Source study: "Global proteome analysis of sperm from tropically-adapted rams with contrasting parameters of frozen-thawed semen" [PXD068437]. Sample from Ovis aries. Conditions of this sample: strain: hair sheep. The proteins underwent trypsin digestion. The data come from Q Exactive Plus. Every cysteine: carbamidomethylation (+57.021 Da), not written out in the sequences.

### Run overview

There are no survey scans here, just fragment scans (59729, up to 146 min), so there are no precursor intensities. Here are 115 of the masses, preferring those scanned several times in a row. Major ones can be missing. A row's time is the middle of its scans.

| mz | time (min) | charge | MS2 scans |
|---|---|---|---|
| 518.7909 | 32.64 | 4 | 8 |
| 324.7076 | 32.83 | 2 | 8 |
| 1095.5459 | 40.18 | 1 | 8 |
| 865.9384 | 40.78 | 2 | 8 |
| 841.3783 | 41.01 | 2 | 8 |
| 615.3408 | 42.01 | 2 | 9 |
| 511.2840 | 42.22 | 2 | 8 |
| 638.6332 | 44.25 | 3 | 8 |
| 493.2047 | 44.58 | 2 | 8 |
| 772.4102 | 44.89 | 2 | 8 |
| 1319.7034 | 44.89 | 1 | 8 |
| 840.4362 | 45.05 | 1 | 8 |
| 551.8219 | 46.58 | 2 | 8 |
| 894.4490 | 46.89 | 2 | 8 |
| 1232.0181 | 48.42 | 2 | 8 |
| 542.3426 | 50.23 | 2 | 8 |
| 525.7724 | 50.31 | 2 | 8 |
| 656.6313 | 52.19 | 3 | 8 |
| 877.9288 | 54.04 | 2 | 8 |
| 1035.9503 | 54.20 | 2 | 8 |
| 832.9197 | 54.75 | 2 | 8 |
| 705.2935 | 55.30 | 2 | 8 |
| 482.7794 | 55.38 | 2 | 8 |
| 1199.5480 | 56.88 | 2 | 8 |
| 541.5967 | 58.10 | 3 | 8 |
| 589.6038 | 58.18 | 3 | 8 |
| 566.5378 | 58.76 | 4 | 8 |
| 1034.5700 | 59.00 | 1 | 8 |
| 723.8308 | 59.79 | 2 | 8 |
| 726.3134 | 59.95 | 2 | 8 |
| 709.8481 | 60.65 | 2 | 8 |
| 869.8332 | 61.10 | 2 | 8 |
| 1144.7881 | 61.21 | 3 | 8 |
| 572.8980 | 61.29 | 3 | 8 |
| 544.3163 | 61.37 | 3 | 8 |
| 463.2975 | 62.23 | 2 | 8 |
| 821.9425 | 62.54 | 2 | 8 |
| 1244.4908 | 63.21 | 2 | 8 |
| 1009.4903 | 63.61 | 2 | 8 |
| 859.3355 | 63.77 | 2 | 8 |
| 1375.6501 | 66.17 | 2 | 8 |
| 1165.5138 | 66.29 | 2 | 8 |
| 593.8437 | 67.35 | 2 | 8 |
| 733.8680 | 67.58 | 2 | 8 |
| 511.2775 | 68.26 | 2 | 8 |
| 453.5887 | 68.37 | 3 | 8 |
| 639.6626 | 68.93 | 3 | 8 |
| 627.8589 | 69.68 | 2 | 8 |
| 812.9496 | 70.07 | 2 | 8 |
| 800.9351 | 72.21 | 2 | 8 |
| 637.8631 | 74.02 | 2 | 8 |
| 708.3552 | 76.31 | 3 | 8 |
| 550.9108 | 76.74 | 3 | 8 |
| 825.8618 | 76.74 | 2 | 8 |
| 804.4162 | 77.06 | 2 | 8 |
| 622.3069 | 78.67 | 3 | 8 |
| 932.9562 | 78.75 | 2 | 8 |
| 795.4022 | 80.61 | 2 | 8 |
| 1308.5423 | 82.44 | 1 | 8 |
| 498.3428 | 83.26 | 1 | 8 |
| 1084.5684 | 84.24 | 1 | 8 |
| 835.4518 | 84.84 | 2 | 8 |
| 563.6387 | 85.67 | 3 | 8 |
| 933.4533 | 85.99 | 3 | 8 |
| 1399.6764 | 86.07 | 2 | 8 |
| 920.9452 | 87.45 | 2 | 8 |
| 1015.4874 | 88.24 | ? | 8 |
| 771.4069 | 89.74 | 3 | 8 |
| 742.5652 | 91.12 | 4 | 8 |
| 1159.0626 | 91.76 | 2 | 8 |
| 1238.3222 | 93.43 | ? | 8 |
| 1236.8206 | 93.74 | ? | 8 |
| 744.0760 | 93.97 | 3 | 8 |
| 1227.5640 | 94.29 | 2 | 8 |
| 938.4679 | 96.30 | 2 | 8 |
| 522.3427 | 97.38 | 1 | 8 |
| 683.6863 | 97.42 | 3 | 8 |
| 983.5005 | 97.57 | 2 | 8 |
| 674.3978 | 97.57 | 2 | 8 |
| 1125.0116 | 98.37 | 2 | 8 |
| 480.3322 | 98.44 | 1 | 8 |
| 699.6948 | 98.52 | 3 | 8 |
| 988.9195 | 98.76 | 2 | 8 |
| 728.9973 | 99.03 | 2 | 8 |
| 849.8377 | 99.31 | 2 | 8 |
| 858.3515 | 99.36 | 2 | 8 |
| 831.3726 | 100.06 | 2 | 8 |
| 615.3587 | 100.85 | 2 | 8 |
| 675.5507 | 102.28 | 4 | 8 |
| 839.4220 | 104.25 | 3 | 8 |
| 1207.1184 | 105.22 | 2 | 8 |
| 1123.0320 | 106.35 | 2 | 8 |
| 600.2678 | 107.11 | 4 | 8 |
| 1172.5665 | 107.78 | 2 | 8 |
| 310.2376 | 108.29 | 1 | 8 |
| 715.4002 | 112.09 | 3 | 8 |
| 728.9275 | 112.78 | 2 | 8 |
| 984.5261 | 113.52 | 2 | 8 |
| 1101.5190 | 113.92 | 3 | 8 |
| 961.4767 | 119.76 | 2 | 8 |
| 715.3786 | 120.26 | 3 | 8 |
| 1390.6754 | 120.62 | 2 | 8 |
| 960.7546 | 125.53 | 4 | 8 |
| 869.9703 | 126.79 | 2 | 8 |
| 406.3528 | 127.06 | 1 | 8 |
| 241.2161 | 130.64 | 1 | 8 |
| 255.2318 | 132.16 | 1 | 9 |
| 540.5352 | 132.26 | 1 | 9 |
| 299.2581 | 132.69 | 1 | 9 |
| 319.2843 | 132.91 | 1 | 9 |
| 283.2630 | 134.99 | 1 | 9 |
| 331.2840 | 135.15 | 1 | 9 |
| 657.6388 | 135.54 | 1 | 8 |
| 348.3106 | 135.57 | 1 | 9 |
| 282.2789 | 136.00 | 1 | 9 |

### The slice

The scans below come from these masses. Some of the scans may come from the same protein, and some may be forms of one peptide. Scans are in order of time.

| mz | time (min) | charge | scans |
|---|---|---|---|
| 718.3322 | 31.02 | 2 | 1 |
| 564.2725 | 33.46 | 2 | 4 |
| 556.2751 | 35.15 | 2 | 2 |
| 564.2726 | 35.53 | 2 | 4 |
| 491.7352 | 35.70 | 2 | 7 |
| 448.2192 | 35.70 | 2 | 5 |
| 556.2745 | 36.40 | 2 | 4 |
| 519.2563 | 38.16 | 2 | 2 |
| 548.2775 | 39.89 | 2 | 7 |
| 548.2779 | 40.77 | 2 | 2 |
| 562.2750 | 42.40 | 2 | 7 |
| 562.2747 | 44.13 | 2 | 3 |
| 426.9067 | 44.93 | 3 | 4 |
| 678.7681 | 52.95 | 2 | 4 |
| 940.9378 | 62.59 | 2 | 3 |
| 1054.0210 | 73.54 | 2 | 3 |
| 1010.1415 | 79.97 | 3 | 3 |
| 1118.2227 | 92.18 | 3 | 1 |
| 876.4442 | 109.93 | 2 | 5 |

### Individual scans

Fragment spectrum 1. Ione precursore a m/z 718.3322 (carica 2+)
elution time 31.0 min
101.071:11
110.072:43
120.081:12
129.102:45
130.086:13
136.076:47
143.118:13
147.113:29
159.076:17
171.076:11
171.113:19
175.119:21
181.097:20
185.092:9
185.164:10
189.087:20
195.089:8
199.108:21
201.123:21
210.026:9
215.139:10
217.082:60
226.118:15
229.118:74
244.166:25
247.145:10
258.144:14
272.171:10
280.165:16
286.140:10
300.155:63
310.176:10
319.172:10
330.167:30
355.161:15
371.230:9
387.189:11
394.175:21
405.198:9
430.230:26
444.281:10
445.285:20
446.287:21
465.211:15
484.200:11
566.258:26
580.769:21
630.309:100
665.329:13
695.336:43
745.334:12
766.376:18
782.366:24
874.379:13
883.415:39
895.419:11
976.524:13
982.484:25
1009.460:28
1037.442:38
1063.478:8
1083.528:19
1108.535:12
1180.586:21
Labelled peaks: Imm-Q 101.071 | y1-H2O 129.102 | y1-NH3 130.086 | Imm-Y 136.076 | y1 147.113 | a2 201.123 | b2 229.118 | y2-H2O 258.144 | DAV internal 286.140 | b3 300.155 | PQE internal 355.161 | y3-H2O 387.189 | y3 405.198 | PQEE internal 484.200 | y5 630.309 | y6 745.334 | y7 874.379 | y8 1037.442
Proposed sequence: IDAVYEDPQEEK, probability 0.99
Protein: 72 kDa type IV collagenase (JEQ12_004981, A0A6P9FQM5)

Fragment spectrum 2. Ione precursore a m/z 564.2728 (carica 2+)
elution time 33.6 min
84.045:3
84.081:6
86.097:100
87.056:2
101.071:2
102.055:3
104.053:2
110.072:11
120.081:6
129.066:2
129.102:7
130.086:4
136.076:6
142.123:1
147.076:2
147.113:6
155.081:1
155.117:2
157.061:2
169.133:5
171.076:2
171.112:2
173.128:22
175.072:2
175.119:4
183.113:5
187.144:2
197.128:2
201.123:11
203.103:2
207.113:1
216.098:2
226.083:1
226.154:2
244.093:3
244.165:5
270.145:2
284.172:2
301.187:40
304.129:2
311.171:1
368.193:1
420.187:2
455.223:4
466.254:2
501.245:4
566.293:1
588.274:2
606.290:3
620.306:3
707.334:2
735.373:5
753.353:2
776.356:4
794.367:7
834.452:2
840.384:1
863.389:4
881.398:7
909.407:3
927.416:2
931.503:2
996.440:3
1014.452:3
Labelled peaks: Imm-K-NH3 84.081 | Imm-L/I 86.097 | Imm-F 120.081 | y1-H2O 129.102 | y1-NH3 130.086 | SS-CO internal 147.076 | y1 147.113 | GP internal 155.081 | SS-H2O internal 157.061 | a2 173.128 | SS internal 175.072 | b2-H2O 183.113 | b2 201.123 | y2-H2O 226.154 | y2 244.165 | b3-H2O 270.145 | y3 301.187 | y4-H2O 501.245 | y5-H2O 588.274 | y5 606.290 | y6 753.353 | y7 840.384 | y8-H2O 909.407 | y8 927.416 | y9-H2O 996.440 | y9 1014.452
Proposed sequence: ISSSFSW[+31.9898]GPK, probability 0.90
Protein: CUB domain-containing protein (JEQ12_011725, A0A836CSK9)

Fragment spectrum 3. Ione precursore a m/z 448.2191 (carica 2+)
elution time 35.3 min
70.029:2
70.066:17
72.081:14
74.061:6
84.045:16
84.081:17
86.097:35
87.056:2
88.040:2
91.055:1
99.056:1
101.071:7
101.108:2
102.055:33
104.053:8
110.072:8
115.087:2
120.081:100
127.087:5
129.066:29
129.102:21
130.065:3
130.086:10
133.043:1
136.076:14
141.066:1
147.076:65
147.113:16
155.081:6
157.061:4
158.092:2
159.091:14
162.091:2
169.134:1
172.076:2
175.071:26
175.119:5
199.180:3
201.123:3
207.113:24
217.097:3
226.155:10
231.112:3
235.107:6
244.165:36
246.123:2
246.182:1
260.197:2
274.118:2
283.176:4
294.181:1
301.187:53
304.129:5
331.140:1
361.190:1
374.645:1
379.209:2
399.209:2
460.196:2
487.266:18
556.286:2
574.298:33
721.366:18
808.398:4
Relative to scan 2, this peptide measures about 232.11 Da lighter. Recurring here: that scan's y1, y2 and y3.
Labelled peaks: Imm-P 70.066 | Imm-K-NH3 84.081 | Imm-K 101.108 | Imm-F 120.081 | GP-CO internal 127.087 | y1-H2O 129.102 | y1-NH3 130.086 | a2 147.076 | y1 147.113 | GP internal 155.081 | b2-H2O 157.061 | Imm-W 159.091 | b2 175.071 | SF-CO internal 207.113 | SF-H2O internal 217.097 | y2-H2O 226.155 | SF internal 235.107 | y2 244.165 | SW-CO internal 246.123 | SW internal 274.118 | y3-H2O 283.176 | y3 301.187 | b3-H2O 304.129 | SWG internal 331.140 | y6(2+) 361.190 | y4 487.266 | y5-H2O 556.286 | y5 574.298 | y6 721.366 | y7 808.398
Proposed sequence: SSFSWGPK, probability 0.99
Protein: CUB domain-containing protein (JEQ12_011725, A0A836CSK9)

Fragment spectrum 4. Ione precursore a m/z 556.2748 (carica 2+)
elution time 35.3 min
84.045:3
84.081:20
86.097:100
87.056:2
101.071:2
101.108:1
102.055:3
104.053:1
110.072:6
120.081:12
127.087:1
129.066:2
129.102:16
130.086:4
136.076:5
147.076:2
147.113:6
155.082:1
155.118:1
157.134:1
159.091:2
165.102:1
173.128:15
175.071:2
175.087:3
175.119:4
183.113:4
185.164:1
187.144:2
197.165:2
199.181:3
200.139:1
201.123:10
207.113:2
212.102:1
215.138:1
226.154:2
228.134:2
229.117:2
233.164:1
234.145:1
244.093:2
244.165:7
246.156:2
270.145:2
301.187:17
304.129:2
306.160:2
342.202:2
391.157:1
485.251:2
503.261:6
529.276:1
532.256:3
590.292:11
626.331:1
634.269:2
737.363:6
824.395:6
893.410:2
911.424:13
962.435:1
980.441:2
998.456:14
Against scan 2, this peptide measures about 16.00 Da lighter. Recurring here: scan 2's b2, y1, y2 and y3. Moved by the same mass: that scan's y5 to 590.292, y6 to 737.363, y7 to 824.395, y8 to 911.424, y9 to 998.456.
Labelled peaks: Imm-K-NH3 84.081 | Imm-L/I 86.097 | Imm-K 101.108 | Imm-F 120.081 | GP-CO internal 127.087 | y1-H2O 129.102 | y1-NH3 130.086 | SS-CO internal 147.076 | y1 147.113 | GP internal 155.082 | Imm-W 159.091 | a2 173.128 | SS internal 175.071 | b2-H2O 183.113 | b2 201.123 | y2-H2O 226.154 | y2 244.165 | b3-H2O 270.145 | y3 301.187 | y4-H2O 485.251 | y4 503.261 | y5 590.292 | y6 737.363 | y7 824.395 | y8-H2O 893.410 | y8 911.424 | y9-H2O 980.441 | y9 998.456
Proposed sequence: ISSSFSW[+15.9949]GPK, probability 0.90
Protein: CUB domain-containing protein (JEQ12_011725, A0A836CSK9)

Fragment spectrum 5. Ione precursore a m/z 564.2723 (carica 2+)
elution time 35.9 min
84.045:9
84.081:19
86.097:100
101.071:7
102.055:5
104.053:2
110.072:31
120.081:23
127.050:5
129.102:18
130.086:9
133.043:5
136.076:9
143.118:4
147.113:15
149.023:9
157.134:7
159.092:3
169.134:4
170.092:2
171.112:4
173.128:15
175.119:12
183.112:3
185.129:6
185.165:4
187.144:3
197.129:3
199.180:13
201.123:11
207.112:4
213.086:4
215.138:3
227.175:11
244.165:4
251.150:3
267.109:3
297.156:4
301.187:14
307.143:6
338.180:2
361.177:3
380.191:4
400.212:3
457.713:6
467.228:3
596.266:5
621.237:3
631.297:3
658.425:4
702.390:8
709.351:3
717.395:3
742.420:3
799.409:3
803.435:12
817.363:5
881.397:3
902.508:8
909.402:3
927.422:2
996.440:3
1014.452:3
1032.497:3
The same precursor as scan 2, but 2 min later. Recurring here: scan 2's b2, y1, y2, y3, y8 and y9.
Labelled peaks: Imm-K-NH3 84.081 | Imm-L/I 86.097 | Imm-F 120.081 | y1-H2O 129.102 | y1-NH3 130.086 | y1 147.113 | Imm-W 159.092 | a2 173.128 | b2-H2O 183.112 | b2 201.123 | y2 244.165 | y3 301.187 | y8-H2O 909.402 | y8 927.422 | y9-H2O 996.440 | y9 1014.452
Proposed sequence: ISSSFSW[+31.9898]GPK, probability 0.85
Protein: CUB domain-containing protein (JEQ12_011725, A0A836CSK9)

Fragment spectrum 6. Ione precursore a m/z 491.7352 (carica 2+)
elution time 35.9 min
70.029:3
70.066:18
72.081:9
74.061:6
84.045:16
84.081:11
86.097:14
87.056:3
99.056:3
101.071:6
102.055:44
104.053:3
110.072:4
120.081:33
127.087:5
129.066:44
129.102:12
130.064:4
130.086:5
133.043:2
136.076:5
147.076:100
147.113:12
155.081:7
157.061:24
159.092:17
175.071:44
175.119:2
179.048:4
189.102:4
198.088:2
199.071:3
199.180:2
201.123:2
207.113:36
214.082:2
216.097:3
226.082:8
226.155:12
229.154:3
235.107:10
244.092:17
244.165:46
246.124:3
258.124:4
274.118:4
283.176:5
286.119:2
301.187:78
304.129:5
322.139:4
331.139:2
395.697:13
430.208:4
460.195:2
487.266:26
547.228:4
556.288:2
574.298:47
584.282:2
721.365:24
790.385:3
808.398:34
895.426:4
Compared with scan 3, this peptide measures about 87.03 Da heavier. The peaks in common include scan 3's b2, y1, y2, y3, y4, y5, y6 and y7.
Labelled peaks: Imm-P 70.066 | Imm-K-NH3 84.081 | Imm-F 120.081 | GP-CO internal 127.087 | y1-H2O 129.102 | y1-NH3 130.086 | a2 147.076 | y1 147.113 | GP internal 155.081 | b2-H2O 157.061 | Imm-W 159.092 | b2 175.071 | SF-CO internal 207.113 | y2-H2O 226.155 | SF internal 235.107 | b3-H2O 244.092 | y2 244.165 | SW-CO internal 246.124 | SW internal 274.118 | y3-H2O 283.176 | y3 301.187 | SSF-H2O internal 304.129 | SSF internal 322.139 | SWG internal 331.139 | y7-H2O(2+) 395.697 | y4 487.266 | y5-H2O 556.288 | y5 574.298 | y6 721.365 | y7-H2O 790.385 | y7 808.398 | y8 895.426
Proposed sequence: SSSFSWGPK, probability 0.99
Protein: CUB domain-containing protein (JEQ12_011725, A0A836CSK9)

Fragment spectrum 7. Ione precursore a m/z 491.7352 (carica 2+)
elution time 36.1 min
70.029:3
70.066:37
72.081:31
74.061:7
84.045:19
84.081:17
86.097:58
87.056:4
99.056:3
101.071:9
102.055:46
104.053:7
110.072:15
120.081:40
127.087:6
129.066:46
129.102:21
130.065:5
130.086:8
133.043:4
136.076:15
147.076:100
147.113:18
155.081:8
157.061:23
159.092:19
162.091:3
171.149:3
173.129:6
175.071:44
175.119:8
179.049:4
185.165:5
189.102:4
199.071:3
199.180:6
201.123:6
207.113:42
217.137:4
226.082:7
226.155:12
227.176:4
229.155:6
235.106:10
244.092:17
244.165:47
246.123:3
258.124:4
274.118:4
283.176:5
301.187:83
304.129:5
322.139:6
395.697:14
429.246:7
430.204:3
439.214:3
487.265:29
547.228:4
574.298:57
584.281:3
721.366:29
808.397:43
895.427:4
The same precursor as scan 6 and at about the same time. Shared peaks include scan 6's y1, y2, y3, y4, y5, y6, y7 and y8.
Labelled peaks: Imm-P 70.066 | Imm-K-NH3 84.081 | Imm-F 120.081 | GP-CO internal 127.087 | y1-H2O 129.102 | y1-NH3 130.086 | a2 147.076 | y1 147.113 | GP internal 155.081 | b2-H2O 157.061 | Imm-W 159.092 | b2 175.071 | SF-CO internal 207.113 | y2-H2O 226.155 | SF internal 235.106 | b3-H2O 244.092 | y2 244.165 | SW-CO internal 246.123 | SW internal 274.118 | y3-H2O 283.176 | y3 301.187 | SSF-H2O internal 304.129 | SSF internal 322.139 | y7-H2O(2+) 395.697 | y8-H2O(2+) 439.214 | y4 487.265 | y5 574.298 | y6 721.366 | y7 808.397 | y8 895.427
Proposed sequence: SSSFSWGPK, probability 0.99
Protein: CUB domain-containing protein (JEQ12_011725, A0A836CSK9)

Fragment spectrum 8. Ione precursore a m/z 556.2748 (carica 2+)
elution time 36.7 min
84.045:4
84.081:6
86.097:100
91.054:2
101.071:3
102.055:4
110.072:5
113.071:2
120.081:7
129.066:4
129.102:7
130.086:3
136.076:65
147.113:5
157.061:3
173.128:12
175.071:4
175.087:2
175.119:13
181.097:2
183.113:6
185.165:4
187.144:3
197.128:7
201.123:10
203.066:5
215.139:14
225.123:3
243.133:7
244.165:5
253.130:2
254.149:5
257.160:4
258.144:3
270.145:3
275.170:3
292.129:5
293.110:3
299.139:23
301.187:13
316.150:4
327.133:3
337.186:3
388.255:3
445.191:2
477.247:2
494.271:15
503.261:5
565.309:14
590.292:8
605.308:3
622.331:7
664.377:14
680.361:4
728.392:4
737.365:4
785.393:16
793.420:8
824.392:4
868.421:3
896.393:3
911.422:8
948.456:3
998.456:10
Same precursor as scan 4. Recurring here: that scan's y2, y3, y4, y5, y6, y7, y8 and y9.
Labelled peaks: Imm-K-NH3 84.081 | Imm-L/I 86.097 | Imm-F 120.081 | y1-H2O 129.102 | y1-NH3 130.086 | y1 147.113 | a2 173.128 | b2-H2O 183.113 | b2 201.123 | y2 244.165 | b3-H2O 270.145 | y3 301.187 | y4 503.261 | y5 590.292 | y6 737.365 | y7 824.392 | y8 911.422 | y9 998.456
Proposed sequence: ISSSFSW[+15.9949]GPK, probability 0.90
Protein: CUB domain-containing protein (JEQ12_011725, A0A836CSK9)

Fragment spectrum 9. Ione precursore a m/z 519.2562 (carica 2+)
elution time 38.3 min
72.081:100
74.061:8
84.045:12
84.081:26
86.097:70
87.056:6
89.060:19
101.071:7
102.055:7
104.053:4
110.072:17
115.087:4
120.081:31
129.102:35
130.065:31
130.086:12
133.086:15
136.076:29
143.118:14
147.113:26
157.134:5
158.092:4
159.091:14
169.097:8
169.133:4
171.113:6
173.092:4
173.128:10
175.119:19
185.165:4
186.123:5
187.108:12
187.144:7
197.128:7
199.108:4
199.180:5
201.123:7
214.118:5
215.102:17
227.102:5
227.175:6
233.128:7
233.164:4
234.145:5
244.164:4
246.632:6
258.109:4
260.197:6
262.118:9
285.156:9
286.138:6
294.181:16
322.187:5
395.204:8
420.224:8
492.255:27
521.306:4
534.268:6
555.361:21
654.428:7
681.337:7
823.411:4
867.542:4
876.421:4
Labelled peaks: Imm-V 72.081 | Imm-K-NH3 84.081 | Imm-N 87.056 | Imm-F 120.081 | y1-H2O 129.102 | y1-NH3 130.086 | y1 147.113 | Imm-W 159.091 | a2 187.108 | b2 215.102 | y2 234.145 | DAA internal 258.109 | b3 286.138 | y3 420.224 | y4 534.268 | y5 681.337 | y7 823.411
Proposed sequence: VDAAFNWSK, probability 0.99
Protein: 72 kDa type IV collagenase (JEQ12_004981, A0A6P9FQM5)

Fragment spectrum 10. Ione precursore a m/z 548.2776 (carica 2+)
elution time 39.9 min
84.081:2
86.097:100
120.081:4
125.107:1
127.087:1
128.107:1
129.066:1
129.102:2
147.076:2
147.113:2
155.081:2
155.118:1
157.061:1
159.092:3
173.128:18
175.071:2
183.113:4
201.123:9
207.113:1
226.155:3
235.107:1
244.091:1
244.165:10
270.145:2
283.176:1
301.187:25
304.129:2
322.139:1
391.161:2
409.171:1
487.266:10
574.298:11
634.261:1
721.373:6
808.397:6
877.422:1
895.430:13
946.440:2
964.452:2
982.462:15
Compared with scan 4, the neutral mass is about 15.99 Da lighter. The peaks in common include scan 4's b2, y1, y2 and y3. Moved by the same mass: scan 4's y4 to 487.266, y5 to 574.298, y6 to 721.373, y7 to 808.397, y8 to 895.430.
Labelled peaks: Imm-K-NH3 84.081 | Imm-L/I 86.097 | Imm-F 120.081 | GP-CO internal 127.087 | y1-H2O 129.102 | SS-CO internal 147.076 | y1 147.113 | GP internal 155.081 | SS-H2O internal 157.061 | Imm-W 159.092 | a2 173.128 | SS internal 175.071 | b2-H2O 183.113 | b2 201.123 | SF-CO internal 207.113 | y2-H2O 226.155 | SF internal 235.107 | y2 244.165 | b3-H2O 270.145 | y3-H2O 283.176 | y3 301.187 | SSF-H2O internal 304.129 | SSF internal 322.139 | SSSF internal 409.171 | y4 487.266 | y5 574.298 | y6 721.373 | y7 808.397 | y8-H2O 877.422 | y8 895.430 | y9-H2O 964.452 | y9 982.462
Proposed sequence: ISSSFSWGPK, probability 0.99
Protein: CUB domain-containing protein (JEQ12_011725, A0A836CSK9)

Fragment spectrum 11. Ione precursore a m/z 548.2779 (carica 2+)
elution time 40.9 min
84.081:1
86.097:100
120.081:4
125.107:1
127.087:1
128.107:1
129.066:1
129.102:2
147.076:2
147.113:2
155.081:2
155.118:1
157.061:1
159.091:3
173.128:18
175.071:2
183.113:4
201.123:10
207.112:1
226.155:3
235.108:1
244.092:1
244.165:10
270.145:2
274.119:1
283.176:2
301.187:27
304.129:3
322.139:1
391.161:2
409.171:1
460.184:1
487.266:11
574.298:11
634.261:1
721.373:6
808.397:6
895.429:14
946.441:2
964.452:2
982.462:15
The same precursor as scan 10. Recurring here: scan 10's y2, y3, y4, y5, y6, y7, y8 and y9.
Labelled peaks: Imm-K-NH3 84.081 | Imm-L/I 86.097 | Imm-F 120.081 | GP-CO internal 127.087 | y1-H2O 129.102 | SS-CO internal 147.076 | y1 147.113 | GP internal 155.081 | SS-H2O internal 157.061 | Imm-W 159.091 | a2 173.128 | SS internal 175.071 | b2-H2O 183.113 | b2 201.123 | SF-CO internal 207.112 | y2-H2O 226.155 | SF internal 235.108 | y2 244.165 | b3-H2O 270.145 | SW internal 274.119 | y3-H2O 283.176 | y3 301.187 | SSF-H2O internal 304.129 | SSF internal 322.139 | SSSF internal 409.171 | y4 487.266 | y5 574.298 | y6 721.373 | y7 808.397 | y8 895.429 | y9-H2O 964.452 | y9 982.462
Proposed sequence: ISSSFSWGPK, probability 0.99
Protein: CUB domain-containing protein (JEQ12_011725, A0A836CSK9)

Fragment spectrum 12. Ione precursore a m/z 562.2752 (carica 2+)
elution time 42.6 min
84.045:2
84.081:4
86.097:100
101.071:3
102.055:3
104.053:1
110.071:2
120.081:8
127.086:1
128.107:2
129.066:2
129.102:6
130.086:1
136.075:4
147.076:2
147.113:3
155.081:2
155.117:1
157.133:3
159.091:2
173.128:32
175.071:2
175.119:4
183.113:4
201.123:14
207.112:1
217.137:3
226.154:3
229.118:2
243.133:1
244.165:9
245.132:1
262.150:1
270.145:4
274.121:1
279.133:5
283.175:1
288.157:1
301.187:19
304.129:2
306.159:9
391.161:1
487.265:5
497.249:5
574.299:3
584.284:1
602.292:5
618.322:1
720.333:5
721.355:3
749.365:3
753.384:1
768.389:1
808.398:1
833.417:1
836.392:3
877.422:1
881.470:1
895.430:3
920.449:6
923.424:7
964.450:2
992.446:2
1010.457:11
Compared with scan 11, this peptide measures about 27.99 Da heavier. Recurring here: that scan's b2, y1, y2, y3 and y4. Moved by the same mass: that scan's y5 to 602.292, y6 to 749.365, y7 to 836.392, y8 to 923.424, y9 to 1010.457.
Labelled peaks: Imm-K-NH3 84.081 | Imm-L/I 86.097 | Imm-F 120.081 | GP-CO internal 127.086 | y1-H2O 129.102 | y1-NH3 130.086 | SS-CO internal 147.076 | y1 147.113 | GP internal 155.081 | Imm-W 159.091 | a2 173.128 | SS internal 175.071 | b2-H2O 183.113 | b2 201.123 | y2-H2O 226.154 | y2 244.165 | b3-H2O 270.145 | y3-H2O 283.175 | b3 288.157 | y3 301.187 | y4 487.265 | y5-H2O 584.284 | y5 602.292 | y6 749.365 | y7 836.392 | y8 923.424 | y9-H2O 992.446 | y9 1010.457
Proposed sequence: ISSSFS[+27.9949]WGPK, probability 0.85
Protein: CUB domain-containing protein (JEQ12_011725, A0A836CSK9)

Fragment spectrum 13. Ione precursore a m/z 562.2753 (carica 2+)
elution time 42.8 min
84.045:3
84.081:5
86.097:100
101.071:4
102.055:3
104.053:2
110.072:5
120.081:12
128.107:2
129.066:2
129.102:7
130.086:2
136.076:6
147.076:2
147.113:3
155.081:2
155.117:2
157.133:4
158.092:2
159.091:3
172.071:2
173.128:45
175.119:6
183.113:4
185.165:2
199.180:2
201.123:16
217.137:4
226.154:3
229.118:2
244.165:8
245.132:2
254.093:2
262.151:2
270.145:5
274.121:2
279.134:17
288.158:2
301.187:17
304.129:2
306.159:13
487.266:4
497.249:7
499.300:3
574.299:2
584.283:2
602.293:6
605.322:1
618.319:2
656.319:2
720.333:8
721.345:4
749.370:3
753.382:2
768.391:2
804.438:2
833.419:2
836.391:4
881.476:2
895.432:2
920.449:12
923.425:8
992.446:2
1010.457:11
Same precursor as scan 12 and at about the same time. The peaks in common include scan 12's y1, y2, y3, y4, y5, y7, y8 and y9.
Labelled peaks: Imm-K-NH3 84.081 | Imm-L/I 86.097 | Imm-F 120.081 | y1-H2O 129.102 | y1-NH3 130.086 | y1 147.113 | GP internal 155.081 | Imm-W 159.091 | a2 173.128 | b2-H2O 183.113 | b2 201.123 | y2-H2O 226.154 | y2 244.165 | b3-H2O 270.145 | b3 288.158 | y3 301.187 | y4 487.266 | y5-H2O 584.283 | y5 602.293 | y7 836.391 | y8 923.425 | y9-H2O 992.446 | y9 1010.457
Proposed sequence: ISSSFS[+27.9949]WGPK, probability 0.90
Protein: CUB domain-containing protein (JEQ12_011725, A0A836CSK9)

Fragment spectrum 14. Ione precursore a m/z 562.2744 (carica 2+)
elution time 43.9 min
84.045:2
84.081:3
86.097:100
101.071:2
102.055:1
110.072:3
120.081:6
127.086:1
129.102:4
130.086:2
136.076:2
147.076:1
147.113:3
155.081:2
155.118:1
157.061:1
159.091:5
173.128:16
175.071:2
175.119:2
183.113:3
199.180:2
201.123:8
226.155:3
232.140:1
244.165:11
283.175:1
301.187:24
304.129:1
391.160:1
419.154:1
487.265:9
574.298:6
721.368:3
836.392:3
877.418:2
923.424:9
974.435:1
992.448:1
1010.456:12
The same precursor as scan 12. A modification may sit on another residue here, which would move the fragments between the two sites. Recurring here: scan 12's b2, y1, y2, y3, y4, y7, y8 and y9.
Labelled peaks: Imm-K-NH3 84.081 | Imm-L/I 86.097 | Imm-F 120.081 | GP-CO internal 127.086 | y1-H2O 129.102 | y1-NH3 130.086 | SS-CO internal 147.076 | y1 147.113 | GP internal 155.081 | SS-H2O internal 157.061 | Imm-W 159.091 | a2 173.128 | SS internal 175.071 | b2-H2O 183.113 | b2 201.123 | y2-H2O 226.155 | y2 244.165 | y3-H2O 283.175 | y3 301.187 | y4 487.265 | y5 574.298 | y6 721.368 | y7 836.392 | y8 923.424 | y9-H2O 992.448 | y9 1010.456
Proposed sequence: ISSS[+27.9949]FSWGPK, probability 0.85
Protein: CUB domain-containing protein (JEQ12_011725, A0A836CSK9)

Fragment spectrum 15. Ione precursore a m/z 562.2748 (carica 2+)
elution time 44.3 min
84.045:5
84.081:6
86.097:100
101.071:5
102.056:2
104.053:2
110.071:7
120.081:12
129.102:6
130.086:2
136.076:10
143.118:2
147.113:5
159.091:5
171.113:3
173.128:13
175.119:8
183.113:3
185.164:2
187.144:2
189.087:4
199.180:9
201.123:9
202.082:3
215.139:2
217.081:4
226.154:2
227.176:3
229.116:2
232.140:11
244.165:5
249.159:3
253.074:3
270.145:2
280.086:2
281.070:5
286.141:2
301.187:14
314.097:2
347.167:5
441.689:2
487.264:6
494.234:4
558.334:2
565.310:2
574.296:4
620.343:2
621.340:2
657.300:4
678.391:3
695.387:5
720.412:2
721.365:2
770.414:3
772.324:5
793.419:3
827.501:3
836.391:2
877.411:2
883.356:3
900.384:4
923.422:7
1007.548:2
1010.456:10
Same precursor as scan 12, but 2 min later. A modification may sit on another residue here, which would move the fragments between the two sites. Recurring here: that scan's b2, y1, y2, y3, y4, y7, y8 and y9.
Labelled peaks: Imm-K-NH3 84.081 | Imm-L/I 86.097 | Imm-F 120.081 | y1-H2O 129.102 | y1-NH3 130.086 | y1 147.113 | Imm-W 159.091 | a2 173.128 | b2-H2O 183.113 | b2 201.123 | y2-H2O 226.154 | y2 244.165 | b3-H2O 270.145 | y3 301.187 | y4 487.264 | y5 574.296 | y6 721.365 | y7 836.391 | y8 923.422 | y9 1010.456
Proposed sequence: ISSS[+27.9949]FSWGPK, probability 0.90
Protein: CUB domain-containing protein (JEQ12_011725, A0A836CSK9)

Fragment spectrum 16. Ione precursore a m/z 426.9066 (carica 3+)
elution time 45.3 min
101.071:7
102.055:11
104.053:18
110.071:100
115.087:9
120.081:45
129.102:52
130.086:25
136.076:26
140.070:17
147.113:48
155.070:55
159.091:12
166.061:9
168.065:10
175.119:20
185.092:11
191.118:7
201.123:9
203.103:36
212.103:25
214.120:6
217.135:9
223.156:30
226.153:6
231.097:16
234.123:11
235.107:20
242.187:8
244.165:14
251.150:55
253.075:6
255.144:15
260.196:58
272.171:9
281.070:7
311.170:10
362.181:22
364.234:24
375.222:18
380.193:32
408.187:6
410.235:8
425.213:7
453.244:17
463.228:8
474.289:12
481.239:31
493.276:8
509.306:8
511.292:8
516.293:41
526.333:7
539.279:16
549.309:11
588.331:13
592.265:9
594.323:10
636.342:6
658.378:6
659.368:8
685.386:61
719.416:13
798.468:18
Labelled peaks: Imm-E 102.055 | Imm-H 110.071 | y1-H2O 129.102 | y1-NH3 130.086 | y1 147.113 | a2 203.103 | b2 231.097 | y2-H2O 242.187 | y2 260.196 | PNV internal 311.170 | ELH-H2O internal 362.181 | LHI internal 364.234 | y3 375.222 | ELH internal 380.193 | a4 453.244 | b4-H2O 463.228 | y4 474.289 | b4 481.239 | ELHI internal 493.276 | y9-NH3(2+) 516.293 | PNVDL internal 539.279 | y5 588.331 | b5 594.323 | y6 685.386 | y7 798.468
Proposed sequence: TELHIPNVDLK, probability 0.99
Protein: Basigin (JEQ12_016723, A0A6P3EDY8)

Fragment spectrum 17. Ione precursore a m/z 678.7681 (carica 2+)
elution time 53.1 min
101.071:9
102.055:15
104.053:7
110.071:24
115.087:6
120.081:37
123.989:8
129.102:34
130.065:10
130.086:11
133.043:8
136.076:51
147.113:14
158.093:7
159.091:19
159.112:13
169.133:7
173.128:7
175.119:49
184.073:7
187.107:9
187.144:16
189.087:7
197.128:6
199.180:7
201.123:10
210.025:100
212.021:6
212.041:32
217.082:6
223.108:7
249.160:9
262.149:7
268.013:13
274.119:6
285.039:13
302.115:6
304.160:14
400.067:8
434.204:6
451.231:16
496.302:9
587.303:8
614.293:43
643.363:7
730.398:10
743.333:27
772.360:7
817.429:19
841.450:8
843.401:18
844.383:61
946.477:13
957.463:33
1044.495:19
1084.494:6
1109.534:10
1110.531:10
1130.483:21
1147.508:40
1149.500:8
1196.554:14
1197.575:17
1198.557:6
Labelled peaks: nothing assigned
Proposed sequence: unknown

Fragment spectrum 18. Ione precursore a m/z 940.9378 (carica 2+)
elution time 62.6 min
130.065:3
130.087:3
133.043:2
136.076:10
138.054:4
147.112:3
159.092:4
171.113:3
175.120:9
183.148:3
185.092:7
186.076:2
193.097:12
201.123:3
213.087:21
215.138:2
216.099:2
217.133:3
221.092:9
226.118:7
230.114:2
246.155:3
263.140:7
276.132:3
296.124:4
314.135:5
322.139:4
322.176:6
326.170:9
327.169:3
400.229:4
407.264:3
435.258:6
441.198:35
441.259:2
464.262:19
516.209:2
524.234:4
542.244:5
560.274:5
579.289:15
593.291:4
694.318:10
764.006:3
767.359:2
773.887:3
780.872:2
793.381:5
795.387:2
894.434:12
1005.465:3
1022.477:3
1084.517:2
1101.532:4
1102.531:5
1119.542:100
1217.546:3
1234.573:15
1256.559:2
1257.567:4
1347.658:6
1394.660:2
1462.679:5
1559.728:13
Labelled peaks: Imm-Y 136.076 | y1 175.120 | PD-CO internal 185.092 | a2 193.097 | TV internal 201.123 | PD internal 213.087 | b2 221.092 | PQ internal 226.118 | QT internal 230.114 | y2 246.155 | TPD-H2O internal 296.124 | TPD internal 314.135 | b3 322.139 | PDL internal 326.170 | PDLD internal 441.198 | y4 464.262 | b5-H2O 516.209 | y10(2+) 560.274 | y5 579.289 | y6 694.318 | y7 793.381 | y8 894.434 | y9-NH3 1005.465 | y9 1022.477 | y10-H2O 1101.532 | y10-NH3 1102.531 | y10 1119.542 | y11-NH3 1217.546 | y11 1234.573 | y12 1347.658 | y13 1462.679 | y14 1559.728
Proposed sequence: GYTPDLDPQTVDDAFAR, probability 0.99
Protein: 72 kDa type IV collagenase (JEQ12_004981, A0A6P9FQM5)

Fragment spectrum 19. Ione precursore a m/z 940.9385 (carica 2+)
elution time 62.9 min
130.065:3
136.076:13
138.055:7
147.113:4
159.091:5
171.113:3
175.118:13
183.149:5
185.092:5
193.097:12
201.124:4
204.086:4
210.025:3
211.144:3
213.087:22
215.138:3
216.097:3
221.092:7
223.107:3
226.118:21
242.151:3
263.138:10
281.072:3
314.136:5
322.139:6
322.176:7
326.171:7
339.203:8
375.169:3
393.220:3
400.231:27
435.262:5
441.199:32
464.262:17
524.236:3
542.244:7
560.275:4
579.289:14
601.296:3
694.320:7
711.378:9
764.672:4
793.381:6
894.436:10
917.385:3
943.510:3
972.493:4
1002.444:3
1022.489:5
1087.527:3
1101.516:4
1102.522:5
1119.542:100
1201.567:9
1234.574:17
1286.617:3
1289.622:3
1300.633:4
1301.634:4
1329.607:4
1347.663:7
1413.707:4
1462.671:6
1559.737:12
The same precursor as scan 18 and at about the same time. The peaks in common include scan 18's y8, y9, y10, y10(2+), y11, y12, y13 and y14.
Labelled peaks: Imm-Y 136.076 | y1 175.118 | PD-CO internal 185.092 | a2 193.097 | TV internal 201.124 | PD internal 213.087 | b2 221.092 | PQ internal 226.118 | TPD internal 314.136 | b3 322.139 | PDL internal 326.171 | y3 393.220 | PDLD internal 441.199 | y4 464.262 | y10(2+) 560.275 | y5 579.289 | y6 694.320 | y7 793.381 | y8 894.436 | y9 1022.489 | y10-H2O 1101.516 | y10-NH3 1102.522 | y10 1119.542 | y11 1234.574 | y12 1347.663 | y13 1462.671 | y14 1559.737
Proposed sequence: GYTPDLDPQTVDDAFAR, probability 0.99
Protein: 72 kDa type IV collagenase (JEQ12_004981, A0A6P9FQM5)

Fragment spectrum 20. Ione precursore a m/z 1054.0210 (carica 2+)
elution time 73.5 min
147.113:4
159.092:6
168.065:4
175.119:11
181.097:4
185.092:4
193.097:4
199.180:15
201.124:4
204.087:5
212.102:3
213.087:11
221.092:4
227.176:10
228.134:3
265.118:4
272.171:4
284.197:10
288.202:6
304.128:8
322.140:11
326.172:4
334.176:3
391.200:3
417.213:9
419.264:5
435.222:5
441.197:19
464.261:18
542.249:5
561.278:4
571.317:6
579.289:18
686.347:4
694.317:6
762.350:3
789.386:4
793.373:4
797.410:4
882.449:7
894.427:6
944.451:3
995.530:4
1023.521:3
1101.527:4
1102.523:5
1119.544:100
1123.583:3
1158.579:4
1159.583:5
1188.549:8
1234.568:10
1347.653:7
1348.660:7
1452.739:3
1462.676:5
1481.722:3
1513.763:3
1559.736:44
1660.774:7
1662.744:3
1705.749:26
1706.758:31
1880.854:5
Against scan 19, this peptide measures about 226.16 Da heavier. Shared peaks include scan 19's y6, y7, y8, y10, y11, y12, y13 and y14.
Labelled peaks: y1 175.119 | PD-CO internal 185.092 | GY-CO internal 193.097 | a2 199.180 | TV internal 201.124 | PD internal 213.087 | GY internal 221.092 | b2 227.176 | YT internal 265.118 | b3 284.197 | GYT-H2O internal 304.128 | GYT internal 322.140 | PDL internal 326.172 | IGY internal 334.176 | IGYT internal 435.222 | PDLD internal 441.197 | y4 464.261 | y5-H2O 561.278 | y5 579.289 | y6 694.317 | y7 793.373 | y8 894.427 | y10-H2O 1101.527 | y10-NH3 1102.523 | y10 1119.544 | y11 1234.568 | y12 1347.653 | y12+i 1348.660 | y13 1462.676 | y14 1559.736 | y15 1660.774 | y17 1880.854
Proposed sequence: IIGYTPDLDPQTVDDAFAR, probability 0.99
Protein: 72 kDa type IV collagenase (JEQ12_004981, A0A6P9FQM5)

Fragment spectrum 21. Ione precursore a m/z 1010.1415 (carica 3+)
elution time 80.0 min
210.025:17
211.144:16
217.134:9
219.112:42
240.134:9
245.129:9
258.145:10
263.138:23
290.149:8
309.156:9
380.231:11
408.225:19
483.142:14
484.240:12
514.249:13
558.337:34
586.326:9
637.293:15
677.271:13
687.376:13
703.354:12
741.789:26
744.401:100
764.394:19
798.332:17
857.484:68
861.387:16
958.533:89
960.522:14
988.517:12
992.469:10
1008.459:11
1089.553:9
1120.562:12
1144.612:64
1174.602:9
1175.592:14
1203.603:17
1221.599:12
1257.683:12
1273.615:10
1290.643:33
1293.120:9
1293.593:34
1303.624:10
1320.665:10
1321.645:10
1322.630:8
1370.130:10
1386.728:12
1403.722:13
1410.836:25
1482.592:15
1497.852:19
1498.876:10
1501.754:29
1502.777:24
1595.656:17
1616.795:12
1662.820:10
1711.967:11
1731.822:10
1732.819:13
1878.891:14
Labelled peaks: b2 219.112 | b3 290.149 | PGPG internal 309.156 | PGPGV internal 408.225 | y5 558.337 | y6 687.376 | y7 744.401 | y8 857.484 | y9 958.533 | y17(2+) 1008.459 | y10 1144.612 | y11 1257.683 | y24(2+) 1293.120 | y26(2+) 1370.130 | y12 1386.728 | y13 1501.754 | y14 1616.795 | y15 1731.822 | y15+i 1732.819 | y16 1878.891
Proposed sequence: AFAPGPGVGGDSHFDDDELWTLGEGQVVR, probability 0.99
Protein: 72 kDa type IV collagenase (JEQ12_004981, A0A6P9FQM5)

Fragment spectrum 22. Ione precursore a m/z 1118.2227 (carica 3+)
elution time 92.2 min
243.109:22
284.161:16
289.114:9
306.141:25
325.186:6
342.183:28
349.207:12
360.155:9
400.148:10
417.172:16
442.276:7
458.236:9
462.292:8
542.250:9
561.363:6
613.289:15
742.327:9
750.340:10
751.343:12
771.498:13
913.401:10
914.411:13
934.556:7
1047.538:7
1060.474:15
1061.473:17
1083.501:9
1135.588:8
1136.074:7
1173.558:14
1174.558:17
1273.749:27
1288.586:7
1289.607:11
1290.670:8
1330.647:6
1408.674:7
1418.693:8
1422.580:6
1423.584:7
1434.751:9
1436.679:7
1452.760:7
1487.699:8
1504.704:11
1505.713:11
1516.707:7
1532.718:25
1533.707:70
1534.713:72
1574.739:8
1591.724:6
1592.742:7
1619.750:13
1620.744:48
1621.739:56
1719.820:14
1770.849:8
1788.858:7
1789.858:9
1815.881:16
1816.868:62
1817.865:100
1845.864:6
Labelled peaks: b3 342.183 | y3 349.207 | y4 462.292 | y5 561.363 | y7 771.498 | y8 934.556 | b10 1083.501 | y20(2+) 1135.588 | y11 1273.749
Proposed sequence: MPLPVSEEAEPLNMESMGHPEIYPLVLTTK, probability 0.90
Protein: Dynein axonemal intermediate chain 3 (DNAI3, A0AC11ATL1)

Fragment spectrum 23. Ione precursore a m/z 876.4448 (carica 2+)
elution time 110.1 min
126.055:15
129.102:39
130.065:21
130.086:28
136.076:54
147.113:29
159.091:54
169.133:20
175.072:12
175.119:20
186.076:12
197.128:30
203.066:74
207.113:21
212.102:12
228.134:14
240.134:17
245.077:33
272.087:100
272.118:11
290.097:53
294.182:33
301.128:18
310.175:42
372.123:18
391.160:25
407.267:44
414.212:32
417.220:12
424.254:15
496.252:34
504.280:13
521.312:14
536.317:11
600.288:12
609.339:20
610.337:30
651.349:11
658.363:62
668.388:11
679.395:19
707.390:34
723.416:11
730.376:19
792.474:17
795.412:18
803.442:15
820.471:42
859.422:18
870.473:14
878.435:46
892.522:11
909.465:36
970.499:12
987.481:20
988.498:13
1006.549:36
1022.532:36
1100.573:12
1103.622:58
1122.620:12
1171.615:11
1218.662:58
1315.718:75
Labelled peaks: y1-H2O 129.102 | y1-NH3 130.086 | Imm-Y 136.076 | y1 147.113 | Imm-W 159.091 | PV-CO internal 169.133 | a2 175.072 | PV internal 197.128 | b2 203.066 | IN internal 228.134 | b3-H2O 272.087 | b3 290.097 | PPV internal 294.182 | NW internal 301.128 | y2 310.175 | PPVI internal 407.267 | INW internal 414.212 | PVIN internal 424.254 | y3 496.252 | NWLW internal 600.288 | y4 609.339 | PVINW internal 610.337 | y10(2+) 658.363 | PPVINW internal 707.390 | PVINWL internal 723.416 | y5 795.412 | y6 909.465 | y7 1022.532 | y9 1218.662 | y10 1315.718
Proposed sequence: SDSFPPVINWLWYK, probability 0.99
Protein: Basigin (JEQ12_016723, A0A6P3EDY8)

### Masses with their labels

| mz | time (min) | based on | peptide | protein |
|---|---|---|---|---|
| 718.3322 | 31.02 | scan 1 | IDAVYEDPQEEK | 72 kDa type IV collagenase (A0A6P9FQM5) |
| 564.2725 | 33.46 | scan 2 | ISSSFSW[+31.9898]GPK | CUB domain-containing protein (A0A836CSK9) |
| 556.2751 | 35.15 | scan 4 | ISSSFSW[+15.9949]GPK | CUB domain-containing protein (A0A836CSK9) |
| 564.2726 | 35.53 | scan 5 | ISSSFSW[+31.9898]GPK | CUB domain-containing protein (A0A836CSK9) |
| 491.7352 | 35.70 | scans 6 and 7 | SSSFSWGPK | CUB domain-containing protein (A0A836CSK9) |
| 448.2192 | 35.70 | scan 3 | SSFSWGPK | CUB domain-containing protein (A0A836CSK9) |
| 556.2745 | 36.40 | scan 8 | ISSSFSW[+15.9949]GPK | CUB domain-containing protein (A0A836CSK9) |
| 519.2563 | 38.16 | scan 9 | VDAAFNWSK | 72 kDa type IV collagenase (A0A6P9FQM5) |
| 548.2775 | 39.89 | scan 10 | ISSSFSWGPK | CUB domain-containing protein (A0A836CSK9) |
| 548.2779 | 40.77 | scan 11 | ISSSFSWGPK | CUB domain-containing protein (A0A836CSK9) |
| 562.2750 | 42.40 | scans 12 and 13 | ISSSFS[+27.9949]WGPK | CUB domain-containing protein (A0A836CSK9) |
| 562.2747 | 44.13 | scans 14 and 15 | ISSS[+27.9949]FSWGPK | CUB domain-containing protein (A0A836CSK9) |
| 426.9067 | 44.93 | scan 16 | TELHIPNVDLK | Basigin (A0A6P3EDY8) |
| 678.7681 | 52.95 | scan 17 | unknown | - |
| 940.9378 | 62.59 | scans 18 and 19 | GYTPDLDPQTVDDAFAR | 72 kDa type IV collagenase (A0A6P9FQM5) |
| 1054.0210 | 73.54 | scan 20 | IIGYTPDLDPQTVDDAFAR | 72 kDa type IV collagenase (A0A6P9FQM5) |
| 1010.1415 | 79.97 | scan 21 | AFAPGPGVGGDSHFDDDELWTLGEGQVVR | 72 kDa type IV collagenase (A0A6P9FQM5) |
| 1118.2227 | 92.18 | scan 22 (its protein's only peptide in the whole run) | MPLPVSEEAEPLNMESMGHPEIYPLVLTTK | DNAI3 (rests on one peptide) |
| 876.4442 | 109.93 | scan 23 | SDSFPPVINWLWYK | Basigin (A0A6P3EDY8) |

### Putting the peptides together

- Scans 1, 9, 18, 19, 20 and 21: 5 peptides of 72 kDa type IV collagenase (JEQ12_004981, A0A6P9FQM5). These scans cover residues 129-147, 195-223, 521-532 and 569-577 of its 661 residues.
- Scans 2, 3, 4, 5, 6, 7, 8, 10, 11, 12, 13, 14 and 15: 3 peptides of CUB domain-containing protein (JEQ12_011725, A0A836CSK9). These scans cover residues 41-50 of its 252 residues.
- Scans 16 and 23: 2 peptides of Basigin (JEQ12_016723, A0A6P3EDY8). These scans cover residues 128-141 and 167-177 of its 269 residues.